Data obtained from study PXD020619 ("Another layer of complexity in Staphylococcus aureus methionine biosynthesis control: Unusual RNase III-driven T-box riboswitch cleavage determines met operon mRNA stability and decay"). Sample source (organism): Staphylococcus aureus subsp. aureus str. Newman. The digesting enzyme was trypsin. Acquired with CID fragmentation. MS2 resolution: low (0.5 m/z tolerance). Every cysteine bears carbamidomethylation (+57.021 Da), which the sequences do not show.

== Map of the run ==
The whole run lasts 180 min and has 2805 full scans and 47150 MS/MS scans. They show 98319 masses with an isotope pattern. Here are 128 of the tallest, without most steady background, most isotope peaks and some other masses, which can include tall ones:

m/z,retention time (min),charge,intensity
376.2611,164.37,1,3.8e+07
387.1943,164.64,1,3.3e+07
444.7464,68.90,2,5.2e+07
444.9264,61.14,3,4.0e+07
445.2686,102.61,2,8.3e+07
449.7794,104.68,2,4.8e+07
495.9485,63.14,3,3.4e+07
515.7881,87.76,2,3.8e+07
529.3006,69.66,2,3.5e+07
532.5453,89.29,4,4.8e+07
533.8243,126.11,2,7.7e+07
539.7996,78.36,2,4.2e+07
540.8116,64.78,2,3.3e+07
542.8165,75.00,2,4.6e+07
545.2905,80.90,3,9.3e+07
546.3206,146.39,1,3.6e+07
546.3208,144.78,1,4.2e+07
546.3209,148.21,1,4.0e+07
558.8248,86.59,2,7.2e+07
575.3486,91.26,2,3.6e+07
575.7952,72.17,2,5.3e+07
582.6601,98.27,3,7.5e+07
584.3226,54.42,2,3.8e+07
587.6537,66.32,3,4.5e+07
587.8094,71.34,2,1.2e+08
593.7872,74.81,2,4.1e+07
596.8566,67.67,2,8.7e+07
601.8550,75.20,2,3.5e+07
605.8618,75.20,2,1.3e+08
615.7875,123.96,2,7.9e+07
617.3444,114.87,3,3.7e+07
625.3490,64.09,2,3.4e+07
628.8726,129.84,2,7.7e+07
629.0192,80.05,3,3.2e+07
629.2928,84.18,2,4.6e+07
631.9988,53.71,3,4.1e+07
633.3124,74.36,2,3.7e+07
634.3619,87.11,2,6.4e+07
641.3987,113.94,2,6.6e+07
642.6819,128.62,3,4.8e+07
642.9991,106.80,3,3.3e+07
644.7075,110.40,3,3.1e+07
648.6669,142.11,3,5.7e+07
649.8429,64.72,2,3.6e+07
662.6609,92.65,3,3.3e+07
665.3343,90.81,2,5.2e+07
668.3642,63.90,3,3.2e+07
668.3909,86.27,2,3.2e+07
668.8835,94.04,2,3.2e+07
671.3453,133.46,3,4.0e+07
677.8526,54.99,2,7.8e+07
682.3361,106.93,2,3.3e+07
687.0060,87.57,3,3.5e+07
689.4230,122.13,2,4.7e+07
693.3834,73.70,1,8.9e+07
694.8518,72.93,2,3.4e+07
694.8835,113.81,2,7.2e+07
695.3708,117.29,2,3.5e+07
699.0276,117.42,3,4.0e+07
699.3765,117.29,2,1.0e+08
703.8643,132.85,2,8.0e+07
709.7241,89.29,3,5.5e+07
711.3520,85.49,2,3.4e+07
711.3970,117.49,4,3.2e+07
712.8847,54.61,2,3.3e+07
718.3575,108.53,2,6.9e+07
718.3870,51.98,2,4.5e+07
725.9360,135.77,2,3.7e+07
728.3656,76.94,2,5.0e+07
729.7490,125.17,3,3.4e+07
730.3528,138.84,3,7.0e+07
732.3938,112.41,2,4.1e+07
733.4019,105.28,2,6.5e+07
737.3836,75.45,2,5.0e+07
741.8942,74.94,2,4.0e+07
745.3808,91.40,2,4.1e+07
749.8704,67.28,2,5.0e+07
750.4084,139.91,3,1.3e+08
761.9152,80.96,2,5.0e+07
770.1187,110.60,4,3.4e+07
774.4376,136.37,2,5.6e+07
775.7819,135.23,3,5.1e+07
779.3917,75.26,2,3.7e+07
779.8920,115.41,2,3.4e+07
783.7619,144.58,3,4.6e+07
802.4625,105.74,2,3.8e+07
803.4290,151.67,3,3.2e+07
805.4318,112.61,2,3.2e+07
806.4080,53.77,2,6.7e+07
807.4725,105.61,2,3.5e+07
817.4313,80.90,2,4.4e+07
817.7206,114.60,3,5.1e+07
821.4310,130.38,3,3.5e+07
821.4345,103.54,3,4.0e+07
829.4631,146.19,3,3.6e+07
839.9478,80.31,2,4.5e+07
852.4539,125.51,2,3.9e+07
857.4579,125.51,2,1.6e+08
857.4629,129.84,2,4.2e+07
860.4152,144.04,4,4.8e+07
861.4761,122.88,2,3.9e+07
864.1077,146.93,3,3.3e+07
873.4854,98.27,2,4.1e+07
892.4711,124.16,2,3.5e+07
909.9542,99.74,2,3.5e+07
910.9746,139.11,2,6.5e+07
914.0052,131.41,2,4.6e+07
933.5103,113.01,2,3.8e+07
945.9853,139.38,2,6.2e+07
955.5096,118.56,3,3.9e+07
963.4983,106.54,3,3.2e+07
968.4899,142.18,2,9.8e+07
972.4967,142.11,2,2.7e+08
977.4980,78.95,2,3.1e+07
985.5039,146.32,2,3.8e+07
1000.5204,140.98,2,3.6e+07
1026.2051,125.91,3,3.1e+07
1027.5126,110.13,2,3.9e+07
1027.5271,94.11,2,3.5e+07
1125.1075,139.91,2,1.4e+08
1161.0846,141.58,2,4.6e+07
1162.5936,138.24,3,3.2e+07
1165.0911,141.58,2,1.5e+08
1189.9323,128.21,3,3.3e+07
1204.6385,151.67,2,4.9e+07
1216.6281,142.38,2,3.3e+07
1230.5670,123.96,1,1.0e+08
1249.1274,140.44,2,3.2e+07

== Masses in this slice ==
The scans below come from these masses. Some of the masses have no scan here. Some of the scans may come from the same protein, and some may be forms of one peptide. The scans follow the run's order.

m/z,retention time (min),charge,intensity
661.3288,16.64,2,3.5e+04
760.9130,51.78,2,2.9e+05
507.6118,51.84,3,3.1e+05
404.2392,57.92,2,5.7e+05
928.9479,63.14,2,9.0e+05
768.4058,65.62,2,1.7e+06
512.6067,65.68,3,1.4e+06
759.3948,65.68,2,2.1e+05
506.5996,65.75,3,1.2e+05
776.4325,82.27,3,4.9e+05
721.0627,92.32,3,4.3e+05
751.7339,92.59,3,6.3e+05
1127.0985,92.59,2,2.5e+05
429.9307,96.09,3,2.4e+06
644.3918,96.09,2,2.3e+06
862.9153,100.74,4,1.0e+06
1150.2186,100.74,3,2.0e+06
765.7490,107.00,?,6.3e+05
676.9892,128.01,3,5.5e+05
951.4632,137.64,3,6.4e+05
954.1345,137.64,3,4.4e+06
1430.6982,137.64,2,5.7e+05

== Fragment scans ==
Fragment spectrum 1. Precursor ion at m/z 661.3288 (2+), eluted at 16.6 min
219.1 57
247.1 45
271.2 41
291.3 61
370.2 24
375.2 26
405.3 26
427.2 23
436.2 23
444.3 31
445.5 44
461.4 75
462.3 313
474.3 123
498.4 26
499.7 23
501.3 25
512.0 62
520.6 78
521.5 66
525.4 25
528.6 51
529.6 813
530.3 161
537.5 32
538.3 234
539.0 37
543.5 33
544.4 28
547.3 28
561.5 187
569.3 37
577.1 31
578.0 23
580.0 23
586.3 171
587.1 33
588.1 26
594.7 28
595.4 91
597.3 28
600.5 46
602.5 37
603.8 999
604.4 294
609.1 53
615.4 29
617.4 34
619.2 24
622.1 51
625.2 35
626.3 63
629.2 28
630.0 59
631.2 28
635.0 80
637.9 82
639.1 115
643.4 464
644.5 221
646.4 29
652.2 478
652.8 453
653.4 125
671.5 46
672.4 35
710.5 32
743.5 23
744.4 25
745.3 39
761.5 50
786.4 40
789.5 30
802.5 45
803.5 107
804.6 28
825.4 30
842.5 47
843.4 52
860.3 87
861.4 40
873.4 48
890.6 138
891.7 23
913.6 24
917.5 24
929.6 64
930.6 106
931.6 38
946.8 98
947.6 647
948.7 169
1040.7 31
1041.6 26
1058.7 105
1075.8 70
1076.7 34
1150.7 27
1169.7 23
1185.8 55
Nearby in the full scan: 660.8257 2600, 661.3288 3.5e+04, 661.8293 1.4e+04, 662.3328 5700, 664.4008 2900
ID: DMQGSNQVGNK[Label:13C(6)15N(2)]K[Label:13C(6)15N(2)]
Confidence: 99%
Fragment ions: y2 +K[Label:13C(6)15N(2)]K[Label:13C(6)15N(2)] 291.3, y3 +N 405.3, y4 +G 462.3, y5 +V 561.5, y7 +NQ 803.5, y8 +S 890.6, y9 +G 947.6, y9^2 474.3, y10^2 +Q 538.3, y11^2 +M 603.8, b2 +DM 247.1, b3 +Q 375.2, b9 917.5, y4-H2O 444.3, y5-H2O 543.5, y9-H2O 929.6, y9-NH3 930.6, y10-NH3 1058.7, b5-H2O 501.3, b6-H2O 615.4, b8-H2O 842.5, b8-NH3 843.4, a2 219.1, parent-H2O^2 652.2, y7 M+1 804.6, y8 M+1 891.7, y9-NH3 M+1 931.6, y9 M+1 948.7

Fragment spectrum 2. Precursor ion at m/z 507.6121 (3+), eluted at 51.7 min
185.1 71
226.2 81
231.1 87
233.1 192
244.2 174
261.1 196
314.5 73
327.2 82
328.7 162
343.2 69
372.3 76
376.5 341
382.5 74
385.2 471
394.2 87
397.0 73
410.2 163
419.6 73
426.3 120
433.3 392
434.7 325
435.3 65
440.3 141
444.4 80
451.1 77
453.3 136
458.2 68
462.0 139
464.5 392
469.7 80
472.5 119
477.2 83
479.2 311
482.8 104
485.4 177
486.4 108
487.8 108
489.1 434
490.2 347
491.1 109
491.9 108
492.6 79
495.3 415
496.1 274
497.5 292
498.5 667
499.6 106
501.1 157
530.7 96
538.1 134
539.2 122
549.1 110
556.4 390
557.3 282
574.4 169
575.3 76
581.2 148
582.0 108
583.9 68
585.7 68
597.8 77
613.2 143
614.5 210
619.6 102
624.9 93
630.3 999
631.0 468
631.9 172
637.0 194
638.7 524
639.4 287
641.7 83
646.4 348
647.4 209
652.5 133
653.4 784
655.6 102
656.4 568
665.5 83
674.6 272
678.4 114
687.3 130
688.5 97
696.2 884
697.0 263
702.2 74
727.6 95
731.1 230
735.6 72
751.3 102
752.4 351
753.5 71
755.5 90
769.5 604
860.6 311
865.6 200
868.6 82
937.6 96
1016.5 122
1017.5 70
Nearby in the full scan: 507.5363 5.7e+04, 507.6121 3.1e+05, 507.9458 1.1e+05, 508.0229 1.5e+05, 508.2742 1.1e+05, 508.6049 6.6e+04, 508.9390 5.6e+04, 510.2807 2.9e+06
ID: R[Label:13C(6)15N(4)]FNEVLVNEPSAK[Label:13C(6)15N(2)]
Confidence: 99%
Fragment ions: y2 +AK[Label:13C(6)15N(2)] 226.2, y6 653.4, y6^2 327.2, y7 +V 752.4, y8 +L 865.6, y8^2 433.3, b5 656.4, b5^2 328.7, b6 +L 769.5, b6^2 385.2, b7 +V 868.6, b7^2 434.7, b9^2 +NE 556.4, y7^2 or b6-H2O^2 376.5, y4 or b3-H2O 410.2, y9^2 or b8-H2O^2 482.8, b5-NH3 or b11-H2O^2 639.4, y7 M+1 753.5

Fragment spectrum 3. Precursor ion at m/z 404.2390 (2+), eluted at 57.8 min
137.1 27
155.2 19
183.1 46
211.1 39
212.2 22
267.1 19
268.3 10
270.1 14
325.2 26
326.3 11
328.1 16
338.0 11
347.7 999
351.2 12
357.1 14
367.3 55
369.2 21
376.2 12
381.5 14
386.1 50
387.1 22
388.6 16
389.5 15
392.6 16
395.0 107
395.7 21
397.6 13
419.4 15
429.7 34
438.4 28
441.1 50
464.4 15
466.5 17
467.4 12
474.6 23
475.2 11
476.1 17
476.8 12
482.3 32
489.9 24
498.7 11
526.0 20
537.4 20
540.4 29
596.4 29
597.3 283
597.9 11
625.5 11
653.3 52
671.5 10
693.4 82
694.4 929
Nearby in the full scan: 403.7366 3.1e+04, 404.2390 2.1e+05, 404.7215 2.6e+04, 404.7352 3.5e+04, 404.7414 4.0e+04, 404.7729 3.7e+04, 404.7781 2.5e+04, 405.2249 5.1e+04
ID: LPDDVLK[Label:13C(6)15N(2)]
Confidence: 99%
Fragment ions: y3 +VLK[Label:13C(6)15N(2)] 367.3, y4 +D 482.3, y5 +D 597.3, y6 +P 694.4, y6^2 347.7, b2 +LP 211.1, b4 +DD 441.1, b5 +V 540.4, b6 +L 653.3, y1-H2O 137.1, a2 183.1, parent-H2O^2 395.0

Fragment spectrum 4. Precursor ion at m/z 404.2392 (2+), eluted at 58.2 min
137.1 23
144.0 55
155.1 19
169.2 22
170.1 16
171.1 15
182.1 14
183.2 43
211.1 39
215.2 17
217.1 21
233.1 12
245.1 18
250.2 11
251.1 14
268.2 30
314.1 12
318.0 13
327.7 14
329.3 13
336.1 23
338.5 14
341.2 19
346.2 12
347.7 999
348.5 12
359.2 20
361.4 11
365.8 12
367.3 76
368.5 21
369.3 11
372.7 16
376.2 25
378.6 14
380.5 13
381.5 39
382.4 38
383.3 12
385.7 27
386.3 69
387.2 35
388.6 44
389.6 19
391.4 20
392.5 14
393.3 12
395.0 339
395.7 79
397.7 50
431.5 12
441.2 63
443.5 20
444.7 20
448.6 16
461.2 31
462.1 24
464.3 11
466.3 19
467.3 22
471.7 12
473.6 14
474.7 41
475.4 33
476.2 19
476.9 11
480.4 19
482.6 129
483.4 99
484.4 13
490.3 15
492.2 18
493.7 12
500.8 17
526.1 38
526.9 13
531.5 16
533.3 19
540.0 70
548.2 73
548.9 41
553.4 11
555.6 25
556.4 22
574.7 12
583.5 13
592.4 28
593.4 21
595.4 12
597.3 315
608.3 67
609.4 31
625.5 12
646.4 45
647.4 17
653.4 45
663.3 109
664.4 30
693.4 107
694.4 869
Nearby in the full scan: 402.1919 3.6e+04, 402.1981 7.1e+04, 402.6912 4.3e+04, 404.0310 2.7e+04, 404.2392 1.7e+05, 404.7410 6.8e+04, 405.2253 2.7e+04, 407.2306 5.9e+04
The same precursor as scan 3 and at about the same time. The peaks in common include scan 3's b2, b4, b6, y3, y5, y6 and y6^2.
ID: LPDDVLK[Label:13C(6)15N(2)]
Confidence: 99%
Fragment ions: y2 +LK[Label:13C(6)15N(2)] 268.2, y3 +V 367.3, y5 +DD 597.3, y6 +P 694.4, y6^2 347.7, b2 +LP 211.1, b4 +DD 441.2, b6 +VL 653.4, y1-H2O 137.1, a2 183.2, parent-H2O^2 395.0, y3 M+1 368.5

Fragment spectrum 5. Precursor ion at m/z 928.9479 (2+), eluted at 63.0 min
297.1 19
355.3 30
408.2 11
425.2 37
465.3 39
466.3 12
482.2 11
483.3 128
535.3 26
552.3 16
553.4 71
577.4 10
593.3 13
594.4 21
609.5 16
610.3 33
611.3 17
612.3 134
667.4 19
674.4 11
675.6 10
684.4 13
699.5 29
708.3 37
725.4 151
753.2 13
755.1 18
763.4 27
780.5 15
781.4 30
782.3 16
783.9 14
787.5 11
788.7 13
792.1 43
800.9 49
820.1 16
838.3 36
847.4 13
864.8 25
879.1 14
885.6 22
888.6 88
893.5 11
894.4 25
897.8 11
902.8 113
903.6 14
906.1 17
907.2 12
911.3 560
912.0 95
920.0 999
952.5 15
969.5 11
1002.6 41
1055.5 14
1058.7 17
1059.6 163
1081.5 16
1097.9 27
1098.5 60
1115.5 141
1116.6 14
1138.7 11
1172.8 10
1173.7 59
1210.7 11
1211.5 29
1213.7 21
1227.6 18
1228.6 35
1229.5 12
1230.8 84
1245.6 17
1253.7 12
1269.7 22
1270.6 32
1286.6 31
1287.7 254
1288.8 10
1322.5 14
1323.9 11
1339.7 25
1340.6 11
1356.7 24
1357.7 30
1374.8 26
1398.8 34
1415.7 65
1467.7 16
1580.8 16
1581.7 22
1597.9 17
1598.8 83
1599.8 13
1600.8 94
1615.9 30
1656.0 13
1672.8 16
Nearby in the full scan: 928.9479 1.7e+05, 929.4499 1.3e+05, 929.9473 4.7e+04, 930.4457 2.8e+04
ID: QQGQQGGNGNYLEQIGR[Label:13C(6)15N(4)]
Confidence: 99%
Fragment ions: y3 +IGR[Label:13C(6)15N(4)] 355.3, y4 +Q 483.3, y5 +E 612.3, y6 +L 725.4, y7 +Y 888.6, y8 +N 1002.6, y9 +G 1059.6, y10 +N 1173.7, y11 +G 1230.8, y12 +G 1287.7, y13 +Q 1415.7, y15 +GQ 1600.8, y15^2 800.9, b13 1374.8, b15 +QI 1615.9, y4-H2O 465.3, y5-H2O 594.4, y11-NH3 1213.7, y12-H2O 1269.7, y12-NH3 1270.6, y13-NH3 1398.8, y13-H2O^2 699.5, b4-NH3 425.2, b5-NH3 553.4, b6-NH3 610.3, b8-NH3 781.4, b9-NH3 838.3, b11-NH3 1115.5, b12-NH3 1228.6, b13-H2O 1356.7, b13-NH3 1357.7, b15-NH3 1598.8, parent-H2O^2 920.0, b6-NH3 M+1 611.3, b8-NH3 M+1 782.3, b11-NH3 M+1 1116.6, b12-NH3 M+1 1229.5, y12 M+1 1288.8, b15-NH3 M+1 1599.8

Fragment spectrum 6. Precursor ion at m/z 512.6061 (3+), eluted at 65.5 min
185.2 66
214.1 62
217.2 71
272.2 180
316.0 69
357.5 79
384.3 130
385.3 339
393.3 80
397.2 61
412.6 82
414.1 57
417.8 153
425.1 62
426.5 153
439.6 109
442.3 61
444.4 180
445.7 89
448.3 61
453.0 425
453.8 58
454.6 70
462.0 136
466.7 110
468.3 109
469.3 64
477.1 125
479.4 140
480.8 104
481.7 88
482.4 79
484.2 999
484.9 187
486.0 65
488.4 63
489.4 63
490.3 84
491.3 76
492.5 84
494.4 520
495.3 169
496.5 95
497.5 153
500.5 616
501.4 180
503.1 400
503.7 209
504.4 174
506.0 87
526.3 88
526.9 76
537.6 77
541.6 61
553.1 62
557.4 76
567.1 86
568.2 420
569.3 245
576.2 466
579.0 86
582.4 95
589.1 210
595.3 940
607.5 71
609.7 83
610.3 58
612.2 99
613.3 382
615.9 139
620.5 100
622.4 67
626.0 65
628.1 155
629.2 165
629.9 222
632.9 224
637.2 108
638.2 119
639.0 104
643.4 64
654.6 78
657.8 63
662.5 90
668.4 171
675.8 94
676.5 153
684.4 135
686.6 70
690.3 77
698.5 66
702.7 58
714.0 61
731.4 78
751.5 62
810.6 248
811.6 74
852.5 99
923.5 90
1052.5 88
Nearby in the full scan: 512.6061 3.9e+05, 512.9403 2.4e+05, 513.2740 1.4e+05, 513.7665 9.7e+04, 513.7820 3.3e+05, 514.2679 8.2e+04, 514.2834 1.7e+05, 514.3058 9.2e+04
ID: DK[Label:13C(6)15N(2)]EIQETAEVLSR[Label:13C(6)15N(4)]
Confidence: 99%
Fragment ions: y1 +R[Label:13C(6)15N(4)] 185.2, y2 +S 272.2, y3 +L 385.3, y4 +V 484.2, y5 +E 613.3, y6 +A 684.4, y7^2 +T 393.3, b4 494.4, b5 +Q 622.4, b6 +E 751.5, b7 +T 852.5, b8 +A 923.5, b9 +E 1052.5, b9^2 526.9, b10^2 +V 576.2, b11^2 +L 632.9, b12^2 +S 676.5, b4 M+1 495.3

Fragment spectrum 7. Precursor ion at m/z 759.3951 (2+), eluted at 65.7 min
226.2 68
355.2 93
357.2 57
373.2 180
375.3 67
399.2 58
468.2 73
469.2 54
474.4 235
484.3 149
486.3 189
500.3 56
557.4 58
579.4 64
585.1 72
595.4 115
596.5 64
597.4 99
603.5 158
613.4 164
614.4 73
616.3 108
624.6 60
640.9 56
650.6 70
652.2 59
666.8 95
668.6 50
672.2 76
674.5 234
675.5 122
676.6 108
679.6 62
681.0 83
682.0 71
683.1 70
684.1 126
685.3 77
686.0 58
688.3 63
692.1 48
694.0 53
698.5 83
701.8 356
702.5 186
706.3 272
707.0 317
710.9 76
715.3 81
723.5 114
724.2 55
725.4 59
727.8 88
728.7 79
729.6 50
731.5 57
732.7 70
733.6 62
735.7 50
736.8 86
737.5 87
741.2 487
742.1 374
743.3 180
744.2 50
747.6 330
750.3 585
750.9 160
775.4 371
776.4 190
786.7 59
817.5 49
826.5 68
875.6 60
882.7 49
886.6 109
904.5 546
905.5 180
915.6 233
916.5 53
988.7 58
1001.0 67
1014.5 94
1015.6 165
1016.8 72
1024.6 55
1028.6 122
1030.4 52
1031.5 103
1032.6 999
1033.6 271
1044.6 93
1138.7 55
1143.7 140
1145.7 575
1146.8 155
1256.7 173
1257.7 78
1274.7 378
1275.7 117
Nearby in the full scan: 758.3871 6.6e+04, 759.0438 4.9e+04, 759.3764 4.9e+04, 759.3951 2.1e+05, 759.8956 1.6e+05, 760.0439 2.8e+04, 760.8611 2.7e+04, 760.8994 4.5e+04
ID: DKEIQETAEVLSR
Confidence: 99%
Fragment ions: y3 +LSR 375.3, y4 +V 474.4, y5 +E 603.5, y6 +A 674.5, y7 +T 775.4, y8 +E 904.5, y9 +Q 1032.6, y10 +I 1145.7, y11 +E 1274.7, y12^2 +K 701.8, b3 +DKE 373.2, b4 +I 486.3, b5 +Q 614.4, b8 +ETA 915.6, b9 +E 1044.6, b10 +V 1143.7, b11 +L 1256.7, y9-H2O 1014.5, y9-NH3 1015.6, b2-H2O 226.2, b3-H2O 355.2, b4-H2O 468.2, b5-NH3 597.4, b6-H2O 725.4, b7-H2O 826.5, parent-H2O^2 750.3, y6 M+1 675.5, y7 M+1 776.4, y8 M+1 905.5, b8 M+1 916.5, y9-NH3 M+1 1016.8, y9 M+1 1033.6, y10 M+1 1146.8, y11 M+1 1275.7

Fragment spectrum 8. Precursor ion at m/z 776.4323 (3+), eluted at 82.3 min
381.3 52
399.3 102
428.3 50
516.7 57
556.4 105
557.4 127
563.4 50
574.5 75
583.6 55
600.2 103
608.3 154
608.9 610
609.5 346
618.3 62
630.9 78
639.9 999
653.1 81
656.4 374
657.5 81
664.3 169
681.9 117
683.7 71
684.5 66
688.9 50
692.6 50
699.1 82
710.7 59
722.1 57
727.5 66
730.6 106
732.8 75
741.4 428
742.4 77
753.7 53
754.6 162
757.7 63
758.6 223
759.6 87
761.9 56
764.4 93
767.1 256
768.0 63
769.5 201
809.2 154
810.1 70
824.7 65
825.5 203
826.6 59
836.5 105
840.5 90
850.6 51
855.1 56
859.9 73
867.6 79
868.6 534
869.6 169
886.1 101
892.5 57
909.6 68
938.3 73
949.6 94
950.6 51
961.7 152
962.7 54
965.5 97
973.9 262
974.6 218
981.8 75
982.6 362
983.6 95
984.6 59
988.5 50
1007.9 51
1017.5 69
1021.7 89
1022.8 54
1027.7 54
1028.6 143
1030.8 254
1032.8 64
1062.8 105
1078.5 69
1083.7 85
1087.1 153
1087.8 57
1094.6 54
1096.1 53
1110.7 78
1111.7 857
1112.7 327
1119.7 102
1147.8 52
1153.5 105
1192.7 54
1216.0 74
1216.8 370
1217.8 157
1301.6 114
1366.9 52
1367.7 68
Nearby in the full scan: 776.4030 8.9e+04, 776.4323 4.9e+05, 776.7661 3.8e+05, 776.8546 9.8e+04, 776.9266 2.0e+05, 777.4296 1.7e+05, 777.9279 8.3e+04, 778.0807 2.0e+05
Compared with scan 2, the neutral mass is about 806.46 Da heavier. The peaks in common include that scan's b5, b6, b7 and b9^2. Shifted by that mass, divided by the ion's charge: that scan's y2 to 1032.8 (y9 here), y6^2 to 730.6 (y13^2 here), y8^2 to 836.5 (y15^2 here).
ID: R[Label:13C(6)15N(4)]FNEVLVNEPSAK[Label:13C(6)15N(2)]DTVEILK[Label:13C(6)15N(2)]
Confidence: 99%
Fragment ions: y3 +ILK[Label:13C(6)15N(2)] 381.3, y5 +VE 609.5, y7 +DT 825.5, y8 +K[Label:13C(6)15N(2)] 961.7, y9 +A 1032.8, y10 +S 1119.7, y11 +P 1216.8, y11^2 608.9, y13^2 +NE 730.6, y15^2 +LV 836.5, y16^2 +V 886.1, y18^2 +NE 1007.9, b3 +R[Label:13C(6)15N(4)]FN 428.3, b4 +E 557.4, b5 +V 656.4, b6 +L 769.5, b7 +V 868.6, b8 +N 982.6, b9 +E 1111.7, b9^2 556.4, b12 +PSA 1366.9, b16^2 909.6, b17^2 +E 973.9, b18^2 +I 1030.8, b19^2 +L 1087.1, b7-H2O 850.6, b9-NH3 1094.6, b18-H2O^2 1021.7, a9 1083.7, b5 M+1 657.5, y7 M+1 826.6, b7 M+1 869.6, y8 M+1 962.7, b8 M+1 983.6, b9 M+1 1112.7, y11 M+1 1217.8

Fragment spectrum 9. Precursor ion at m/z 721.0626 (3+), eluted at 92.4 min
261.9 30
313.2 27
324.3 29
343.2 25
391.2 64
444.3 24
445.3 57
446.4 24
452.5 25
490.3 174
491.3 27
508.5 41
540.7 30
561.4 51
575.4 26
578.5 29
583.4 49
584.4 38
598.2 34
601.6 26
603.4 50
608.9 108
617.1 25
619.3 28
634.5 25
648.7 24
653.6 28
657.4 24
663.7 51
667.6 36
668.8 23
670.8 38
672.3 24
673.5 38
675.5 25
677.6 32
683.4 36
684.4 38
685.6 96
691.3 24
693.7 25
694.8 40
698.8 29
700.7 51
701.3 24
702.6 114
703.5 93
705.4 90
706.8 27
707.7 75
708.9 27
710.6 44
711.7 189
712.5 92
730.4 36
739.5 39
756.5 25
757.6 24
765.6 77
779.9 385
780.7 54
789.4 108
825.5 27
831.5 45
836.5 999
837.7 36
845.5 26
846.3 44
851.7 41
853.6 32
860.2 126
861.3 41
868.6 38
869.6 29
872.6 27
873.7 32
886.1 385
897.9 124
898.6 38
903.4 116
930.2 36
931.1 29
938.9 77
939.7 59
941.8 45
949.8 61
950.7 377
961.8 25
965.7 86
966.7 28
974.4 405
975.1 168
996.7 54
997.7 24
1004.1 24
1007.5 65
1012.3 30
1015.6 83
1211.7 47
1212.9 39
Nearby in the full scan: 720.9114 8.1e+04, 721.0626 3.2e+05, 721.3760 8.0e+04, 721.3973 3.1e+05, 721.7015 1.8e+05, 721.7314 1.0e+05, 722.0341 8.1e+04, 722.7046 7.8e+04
Compared with scan 8, this peptide measures about 166.11 Da lighter. The peaks in common include that scan's y7, y8, y11^2, y15^2 and y16^2. Moved by the same mass: scan 8's b4 to 391.2 (b3 here), b5 to 490.3 (b4 here), b6 to 603.4 (b5 here), b7 to 702.6 (b6 here).
ID: FNEVLVNEPSAK[Label:13C(6)15N(2)]DTVEILK[Label:13C(6)15N(2)]
Confidence: 99%
Fragment ions: y6 710.6, y7 +D 825.5, y8 +K[Label:13C(6)15N(2)] 961.8, y11^2 +PSA 608.9, y14^2 +VNE 779.9, y15^2 +L 836.5, y16^2 +V 886.1, y17^2 +E 950.7, b3 +FNE 391.2, b4 +V 490.3, b5 +L 603.4, b6 +V 702.6, y9-NH3 1015.6, b4 M+1 491.3

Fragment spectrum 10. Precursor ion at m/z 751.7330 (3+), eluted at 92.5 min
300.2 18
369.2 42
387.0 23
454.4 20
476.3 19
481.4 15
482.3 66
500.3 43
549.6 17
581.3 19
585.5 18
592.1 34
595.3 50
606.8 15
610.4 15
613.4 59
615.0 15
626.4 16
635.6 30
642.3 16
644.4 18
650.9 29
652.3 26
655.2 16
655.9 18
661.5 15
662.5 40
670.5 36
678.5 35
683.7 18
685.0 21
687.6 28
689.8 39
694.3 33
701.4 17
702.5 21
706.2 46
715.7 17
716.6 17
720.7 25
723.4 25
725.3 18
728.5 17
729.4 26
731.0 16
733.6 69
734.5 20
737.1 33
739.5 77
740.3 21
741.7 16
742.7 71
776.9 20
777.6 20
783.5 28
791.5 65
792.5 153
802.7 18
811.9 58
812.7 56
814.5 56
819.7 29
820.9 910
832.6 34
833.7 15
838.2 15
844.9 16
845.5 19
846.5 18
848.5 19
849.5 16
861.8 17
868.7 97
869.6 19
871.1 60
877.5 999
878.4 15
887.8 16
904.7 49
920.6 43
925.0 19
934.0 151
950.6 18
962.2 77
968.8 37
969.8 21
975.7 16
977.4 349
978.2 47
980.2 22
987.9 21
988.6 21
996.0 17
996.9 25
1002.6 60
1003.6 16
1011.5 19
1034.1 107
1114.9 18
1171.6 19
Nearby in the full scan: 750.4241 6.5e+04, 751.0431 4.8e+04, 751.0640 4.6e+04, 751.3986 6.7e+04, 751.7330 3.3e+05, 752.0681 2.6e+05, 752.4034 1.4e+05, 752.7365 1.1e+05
ID: GEISIIGATTQDEYR[Label:13C(6)15N(4)]NNILK[Label:13C(6)15N(2)]
Confidence: 99%
Fragment ions: y13^2 792.5, y14^2 +G 820.9, y15^2 +I 877.5, y16^2 +I 934.0, y17^2 +S 977.4, y18^2 +I 1034.1, b4 387.0, b5 +I 500.3, b6 +I 613.4, b7 +G 670.5, y7-H2O 920.6, y15-H2O^2 868.7, b4-H2O 369.2, b5-H2O 482.3, b8-H2O 723.4

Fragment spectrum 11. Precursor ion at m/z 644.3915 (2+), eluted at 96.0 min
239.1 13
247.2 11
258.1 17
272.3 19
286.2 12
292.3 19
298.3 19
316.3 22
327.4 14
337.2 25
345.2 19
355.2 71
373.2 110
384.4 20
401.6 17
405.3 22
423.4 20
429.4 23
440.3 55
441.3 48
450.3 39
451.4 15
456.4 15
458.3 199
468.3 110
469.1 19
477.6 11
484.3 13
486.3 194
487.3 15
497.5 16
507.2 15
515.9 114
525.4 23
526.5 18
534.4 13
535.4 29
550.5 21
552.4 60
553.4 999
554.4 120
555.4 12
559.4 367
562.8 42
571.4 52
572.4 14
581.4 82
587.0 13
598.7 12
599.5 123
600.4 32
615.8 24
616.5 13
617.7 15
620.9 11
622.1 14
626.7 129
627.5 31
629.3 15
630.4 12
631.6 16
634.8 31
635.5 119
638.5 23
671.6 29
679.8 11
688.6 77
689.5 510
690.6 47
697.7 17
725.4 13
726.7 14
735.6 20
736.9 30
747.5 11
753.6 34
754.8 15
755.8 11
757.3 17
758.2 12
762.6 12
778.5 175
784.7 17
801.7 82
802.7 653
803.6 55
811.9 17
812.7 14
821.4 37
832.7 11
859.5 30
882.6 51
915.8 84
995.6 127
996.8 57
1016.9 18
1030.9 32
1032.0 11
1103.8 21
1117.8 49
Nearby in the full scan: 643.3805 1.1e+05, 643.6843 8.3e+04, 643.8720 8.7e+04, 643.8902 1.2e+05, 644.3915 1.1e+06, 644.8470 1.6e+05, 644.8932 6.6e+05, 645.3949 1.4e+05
ID: GLSDILK[Label:13C(6)15N(2)]PALSR[Label:13C(6)15N(4)]
Confidence: 99%
Fragment ions: y5 553.4, y6 +K[Label:13C(6)15N(2)] 689.5, y7 +L 802.7, y8 +I 915.8, y9 +D 1030.9, y9^2 515.9, y10 +S 1117.8, y10^2 559.4, b4 373.2, b5 +I 486.3, b6 +L 599.5, b11 1103.8, y5-H2O 535.4, y6-H2O 671.6, b4-H2O 355.2, b5-H2O 468.3, b6-H2O 581.4, a5 458.3, a6 571.4, parent-H2O^2 635.5, b5-H2O M+1 469.1, b5 M+1 487.3, y5 M+1 554.4, b6 M+1 600.4, y6 M+1 690.6, y7 M+1 803.6, y9 M+1 1032.0

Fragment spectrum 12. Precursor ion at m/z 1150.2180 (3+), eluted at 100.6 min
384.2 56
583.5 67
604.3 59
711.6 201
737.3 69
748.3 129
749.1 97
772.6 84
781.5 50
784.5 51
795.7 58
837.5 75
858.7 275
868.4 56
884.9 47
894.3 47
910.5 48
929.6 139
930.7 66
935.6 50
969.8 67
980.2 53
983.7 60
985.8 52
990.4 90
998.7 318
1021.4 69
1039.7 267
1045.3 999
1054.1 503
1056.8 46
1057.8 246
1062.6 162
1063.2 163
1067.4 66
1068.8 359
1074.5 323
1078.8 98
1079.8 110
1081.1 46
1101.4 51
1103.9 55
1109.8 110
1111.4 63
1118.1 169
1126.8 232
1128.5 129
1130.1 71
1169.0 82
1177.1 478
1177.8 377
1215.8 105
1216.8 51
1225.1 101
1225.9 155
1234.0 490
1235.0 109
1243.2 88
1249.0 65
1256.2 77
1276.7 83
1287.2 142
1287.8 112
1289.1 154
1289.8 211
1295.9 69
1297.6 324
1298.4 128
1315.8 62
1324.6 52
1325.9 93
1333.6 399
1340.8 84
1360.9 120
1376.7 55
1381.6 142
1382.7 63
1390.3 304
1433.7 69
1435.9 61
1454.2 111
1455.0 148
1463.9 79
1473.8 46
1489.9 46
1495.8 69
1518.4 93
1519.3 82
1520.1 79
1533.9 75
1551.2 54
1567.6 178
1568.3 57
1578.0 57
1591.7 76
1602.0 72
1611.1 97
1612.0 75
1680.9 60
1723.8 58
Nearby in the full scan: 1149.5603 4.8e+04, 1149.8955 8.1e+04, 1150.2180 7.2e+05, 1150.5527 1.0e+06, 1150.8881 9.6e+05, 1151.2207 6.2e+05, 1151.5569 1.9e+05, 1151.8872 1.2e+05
ID: EVSPEELAQLTQQGGNHSAEQSAQAFQQAAQR[Label:13C(6)15N(4)]
Confidence: 99%
Fragment ions: y5 583.5, y6 +Q 711.6, y7 +F 858.7, y8 +A 929.6, y9 +Q 1057.8, y10 +A 1128.5, y11 +S 1215.8, y14^2 +AEQ 772.6, y16^2 +HS 884.9, y19^2 +GGN 998.7, y20^2 +Q 1062.6, y21^2 +Q 1126.8, y22^2 +T 1177.1, y23^2 +L 1234.0, y24^2 +Q 1297.6, y25^2 +A 1333.6, y29^2 1567.6, y30^2 +S 1611.1, y30^3 1074.5, b7 784.5, b9 +AQ 983.7, b12 +LTQ 1325.9, b27^2 1433.7, b8-H2O 837.5, b10-H2O 1078.8, b10-NH3 1079.8, b13-H2O 1435.9, b25-H2O^2 1287.2, b26-H2O^2 1360.9, y9-H2O or y29-H2O^3 1039.7, y29^3 or b20-NH3^2 1045.3, y8 M+1 930.7, y11 M+1 1216.8

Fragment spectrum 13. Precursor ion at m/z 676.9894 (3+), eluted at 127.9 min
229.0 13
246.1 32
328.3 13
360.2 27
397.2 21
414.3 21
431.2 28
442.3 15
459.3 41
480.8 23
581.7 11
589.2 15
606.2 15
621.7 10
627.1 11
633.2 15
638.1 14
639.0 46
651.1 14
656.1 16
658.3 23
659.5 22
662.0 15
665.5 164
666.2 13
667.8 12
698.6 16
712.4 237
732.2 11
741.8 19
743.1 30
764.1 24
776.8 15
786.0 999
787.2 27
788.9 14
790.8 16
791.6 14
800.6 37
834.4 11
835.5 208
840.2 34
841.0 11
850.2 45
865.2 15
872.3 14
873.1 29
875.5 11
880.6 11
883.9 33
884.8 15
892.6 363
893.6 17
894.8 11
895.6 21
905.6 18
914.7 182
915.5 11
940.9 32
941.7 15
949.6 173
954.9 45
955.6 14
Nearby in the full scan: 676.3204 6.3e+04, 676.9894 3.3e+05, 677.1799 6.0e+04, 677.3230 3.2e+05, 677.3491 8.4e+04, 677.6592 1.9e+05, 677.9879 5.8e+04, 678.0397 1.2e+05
ID: MNNVFFNSDFDSIFR[Label:13C(6)15N(4)]R[Label:13C(6)15N(4)]
Confidence: 99%
Fragment ions: y7^2 480.8, y10^2 +NSD 639.0, y11^2 +F 712.4, y12^2 +F 786.0, y13^2 +V 835.5, y14^2 +N 892.6, y15^2 +N 949.6, b2 +MN 246.1, b3 +N 360.2, b4 +V 459.3, a4 431.2

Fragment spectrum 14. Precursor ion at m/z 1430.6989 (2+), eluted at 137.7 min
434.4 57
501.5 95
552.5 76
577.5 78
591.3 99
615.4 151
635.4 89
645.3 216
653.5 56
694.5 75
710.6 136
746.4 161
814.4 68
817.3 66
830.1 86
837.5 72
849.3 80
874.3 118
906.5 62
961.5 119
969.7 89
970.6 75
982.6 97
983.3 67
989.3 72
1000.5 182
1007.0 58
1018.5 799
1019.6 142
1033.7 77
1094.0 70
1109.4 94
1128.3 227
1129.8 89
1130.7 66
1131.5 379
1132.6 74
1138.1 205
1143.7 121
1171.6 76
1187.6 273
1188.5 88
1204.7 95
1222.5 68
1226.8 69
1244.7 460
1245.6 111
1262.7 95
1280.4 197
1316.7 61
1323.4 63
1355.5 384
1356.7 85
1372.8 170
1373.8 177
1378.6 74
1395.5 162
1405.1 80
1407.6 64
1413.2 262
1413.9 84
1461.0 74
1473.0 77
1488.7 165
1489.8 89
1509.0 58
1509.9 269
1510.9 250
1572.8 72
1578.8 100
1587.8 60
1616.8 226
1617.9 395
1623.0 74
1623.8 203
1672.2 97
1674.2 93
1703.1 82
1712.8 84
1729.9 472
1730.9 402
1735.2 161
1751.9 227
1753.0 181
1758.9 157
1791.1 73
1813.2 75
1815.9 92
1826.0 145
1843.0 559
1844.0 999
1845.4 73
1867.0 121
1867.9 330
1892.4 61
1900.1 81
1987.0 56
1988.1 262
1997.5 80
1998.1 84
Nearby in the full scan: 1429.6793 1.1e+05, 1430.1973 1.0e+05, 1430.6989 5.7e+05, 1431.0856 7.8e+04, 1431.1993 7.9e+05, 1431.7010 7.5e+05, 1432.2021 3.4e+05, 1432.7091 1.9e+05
ID: SSQNAVLFFDEIHQIIGSGATGSDSGSK[Label:13C(6)15N(2)]
Confidence: 99%
Fragment ions: y7 645.3, y8 +T 746.4, y9 +A 817.3, y10 +G 874.3, y11 +S 961.5, y12 +G 1018.5, y13 +I 1131.5, y14 +I 1244.7, y15 +Q 1372.8, y16 +H 1509.9, y18 +EI 1751.9, y19 +D 1867.0, b10 1109.4, b13 +EIH 1488.7, b14 +Q 1616.8, b15 +I 1729.9, b16 +I 1843.0, b17 +G 1900.1, b18 +S 1987.0, y12-H2O 1000.5, b15-NH3 1712.8, b16-NH3 1826.0, y12 M+1 1019.6, y13 M+1 1132.6, y14 M+1 1245.6, y15 M+1 1373.8, b13 M+1 1489.8, y16 M+1 1510.9, b15 M+1 1730.9, y18 M+1 1753.0

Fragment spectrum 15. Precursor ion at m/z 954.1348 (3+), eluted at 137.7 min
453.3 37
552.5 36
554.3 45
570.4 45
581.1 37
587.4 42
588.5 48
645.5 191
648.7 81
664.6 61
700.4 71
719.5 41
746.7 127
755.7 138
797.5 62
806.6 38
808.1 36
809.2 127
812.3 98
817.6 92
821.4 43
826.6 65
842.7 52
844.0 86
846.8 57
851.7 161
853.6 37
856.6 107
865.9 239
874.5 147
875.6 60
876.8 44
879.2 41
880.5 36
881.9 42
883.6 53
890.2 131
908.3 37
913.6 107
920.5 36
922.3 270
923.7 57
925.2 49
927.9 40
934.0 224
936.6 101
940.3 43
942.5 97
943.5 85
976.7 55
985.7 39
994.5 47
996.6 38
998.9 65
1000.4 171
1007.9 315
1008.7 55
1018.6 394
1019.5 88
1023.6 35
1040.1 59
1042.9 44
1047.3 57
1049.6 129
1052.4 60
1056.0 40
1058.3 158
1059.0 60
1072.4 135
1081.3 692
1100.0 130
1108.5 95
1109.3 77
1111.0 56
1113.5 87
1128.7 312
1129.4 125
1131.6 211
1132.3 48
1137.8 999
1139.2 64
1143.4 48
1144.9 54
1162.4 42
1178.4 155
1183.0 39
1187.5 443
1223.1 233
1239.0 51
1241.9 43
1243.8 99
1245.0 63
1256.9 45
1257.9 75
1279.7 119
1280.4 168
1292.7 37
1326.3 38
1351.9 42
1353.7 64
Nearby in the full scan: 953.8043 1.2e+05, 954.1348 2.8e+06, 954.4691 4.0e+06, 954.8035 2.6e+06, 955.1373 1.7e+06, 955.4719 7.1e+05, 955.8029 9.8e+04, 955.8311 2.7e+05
Same neutral mass as scan 14, at another charge and at about the same time. Recurring here: scan 14's y7, y9, y10, y12 and y13.
ID: SSQNAVLFFDEIHQIIGSGATGSDSGSK[Label:13C(6)15N(2)]
Confidence: 99%
Fragment ions: y6 588.5, y7 +G 645.5, y9 +AT 817.6, y10 +G 874.5, y12 +GS 1018.6, y13 +I 1131.6, y16^2 +HQI 755.7, y17^2 +I 812.3, y19^2 +DE 934.0, y20^2 +F 1007.9, y21^2 +F 1081.3, y22^2 +L 1137.8, y23^2 +V 1187.5, y24^2 +A 1223.1, y25^2 +N 1279.7, b6 587.4, b12 1351.9, b14^2 +HQ 809.2, b15^2 +I 865.9, b16^2 +I 922.3, b20^2 1058.3, b27^2 1353.7, y23-H2O^2 1178.4, y10 M+1 875.6, y12 M+1 1019.5

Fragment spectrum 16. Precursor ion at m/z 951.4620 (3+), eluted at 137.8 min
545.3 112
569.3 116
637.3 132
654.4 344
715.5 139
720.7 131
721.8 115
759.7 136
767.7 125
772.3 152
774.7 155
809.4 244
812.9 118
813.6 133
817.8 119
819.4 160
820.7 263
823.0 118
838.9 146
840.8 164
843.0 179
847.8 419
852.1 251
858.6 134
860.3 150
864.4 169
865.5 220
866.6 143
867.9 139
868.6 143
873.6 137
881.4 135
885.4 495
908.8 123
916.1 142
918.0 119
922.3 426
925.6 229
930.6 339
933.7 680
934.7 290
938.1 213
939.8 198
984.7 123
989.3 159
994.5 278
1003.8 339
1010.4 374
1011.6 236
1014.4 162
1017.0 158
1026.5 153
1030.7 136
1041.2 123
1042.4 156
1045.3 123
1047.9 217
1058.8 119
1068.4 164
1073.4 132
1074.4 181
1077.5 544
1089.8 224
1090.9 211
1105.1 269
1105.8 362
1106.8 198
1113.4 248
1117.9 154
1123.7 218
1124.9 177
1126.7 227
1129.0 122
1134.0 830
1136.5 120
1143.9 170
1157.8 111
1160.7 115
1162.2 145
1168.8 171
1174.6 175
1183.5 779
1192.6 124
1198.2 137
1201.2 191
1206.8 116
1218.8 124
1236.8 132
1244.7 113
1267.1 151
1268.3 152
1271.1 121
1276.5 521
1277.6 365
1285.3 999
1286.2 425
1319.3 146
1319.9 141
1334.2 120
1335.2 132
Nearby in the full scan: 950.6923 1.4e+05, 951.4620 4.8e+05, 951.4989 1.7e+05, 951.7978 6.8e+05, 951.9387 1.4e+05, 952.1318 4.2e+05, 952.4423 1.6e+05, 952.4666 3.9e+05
Compared with scan 15, this peptide measures about 8.02 Da lighter. Shared peaks include that scan's b15^2 and b16^2. Shifted by that mass, divided by the ion's charge: that scan's y7 to 637.3, y9 to 809.4, y12 to 1010.4, y20^2 to 1003.8, y21^2 to 1077.5.
ID: SSQNAVLFFDEIHQIIGSGATGSDSGSK
Confidence: 90%
Fragment ions: y7 637.3, y9 +AT 809.4, y12 +GSG 1010.4, y20^2 1003.8, y21^2 +F 1077.5, y22^2 +L 1134.0, y23^2 +V 1183.5, y24^2 +A 1218.8, b15^2 865.5, b16^2 +I 922.3

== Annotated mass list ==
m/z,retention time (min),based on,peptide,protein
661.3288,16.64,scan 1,DMQGSNQVGNK[Label:13C(6)15N(2)]K[Label:13C(6)15N(2)],clpL
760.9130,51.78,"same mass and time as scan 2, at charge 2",R[Label:13C(6)15N(4)]FNEVLVNEPSAK[Label:13C(6)15N(2)],clpL
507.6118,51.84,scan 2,R[Label:13C(6)15N(4)]FNEVLVNEPSAK[Label:13C(6)15N(2)],clpL
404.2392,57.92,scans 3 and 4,LPDDVLK[Label:13C(6)15N(2)],clpL
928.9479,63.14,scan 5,QQGQQGGNGNYLEQIGR[Label:13C(6)15N(4)],clpL
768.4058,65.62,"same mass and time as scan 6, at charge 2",DK[Label:13C(6)15N(2)]EIQETAEVLSR[Label:13C(6)15N(4)],clpL
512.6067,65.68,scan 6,DK[Label:13C(6)15N(2)]EIQETAEVLSR[Label:13C(6)15N(4)],clpL
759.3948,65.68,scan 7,DKEIQETAEVLSR,clpL
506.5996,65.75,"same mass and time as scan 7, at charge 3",DKEIQETAEVLSR,clpL
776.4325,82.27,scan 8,R[Label:13C(6)15N(4)]FNEVLVNEPSAK[Label:13C(6)15N(2)]DTVEILK[Label:13C(6)15N(2)],clpL
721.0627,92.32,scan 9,FNEVLVNEPSAK[Label:13C(6)15N(2)]DTVEILK[Label:13C(6)15N(2)],clpL
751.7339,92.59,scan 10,GEISIIGATTQDEYR[Label:13C(6)15N(4)]NNILK[Label:13C(6)15N(2)],clpL
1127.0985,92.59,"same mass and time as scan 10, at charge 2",GEISIIGATTQDEYR[Label:13C(6)15N(4)]NNILK[Label:13C(6)15N(2)],clpL
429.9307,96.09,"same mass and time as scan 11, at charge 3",GLSDILK[Label:13C(6)15N(2)]PALSR[Label:13C(6)15N(4)],clpL
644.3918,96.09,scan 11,GLSDILK[Label:13C(6)15N(2)]PALSR[Label:13C(6)15N(4)],clpL
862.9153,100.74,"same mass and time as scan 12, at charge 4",EVSPEELAQLTQQGGNHSAEQSAQAFQQAAQR[Label:13C(6)15N(4)],a variant or close relative of clpL
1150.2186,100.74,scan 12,EVSPEELAQLTQQGGNHSAEQSAQAFQQAAQR[Label:13C(6)15N(4)],a variant or close relative of clpL
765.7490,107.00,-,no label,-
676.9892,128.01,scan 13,MNNVFFNSDFDSIFR[Label:13C(6)15N(4)]R[Label:13C(6)15N(4)],a variant or close relative of clpL
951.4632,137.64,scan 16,SSQNAVLFFDEIHQIIGSGATGSDSGSK,clpL
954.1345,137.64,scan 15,SSQNAVLFFDEIHQIIGSGATGSDSGSK[Label:13C(6)15N(2)],clpL
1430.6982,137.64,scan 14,SSQNAVLFFDEIHQIIGSGATGSDSGSK[Label:13C(6)15N(2)],clpL

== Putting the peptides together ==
- Scans 1, 2, 3, 4, 5, 6, 7, 8, 9, 10, 11, 12, 13, 14, 15 and 16: 12 peptides of ATP-dependent Clp protease ATP-binding subunit ClpL (clpL, Q99R88) or of its close relatives.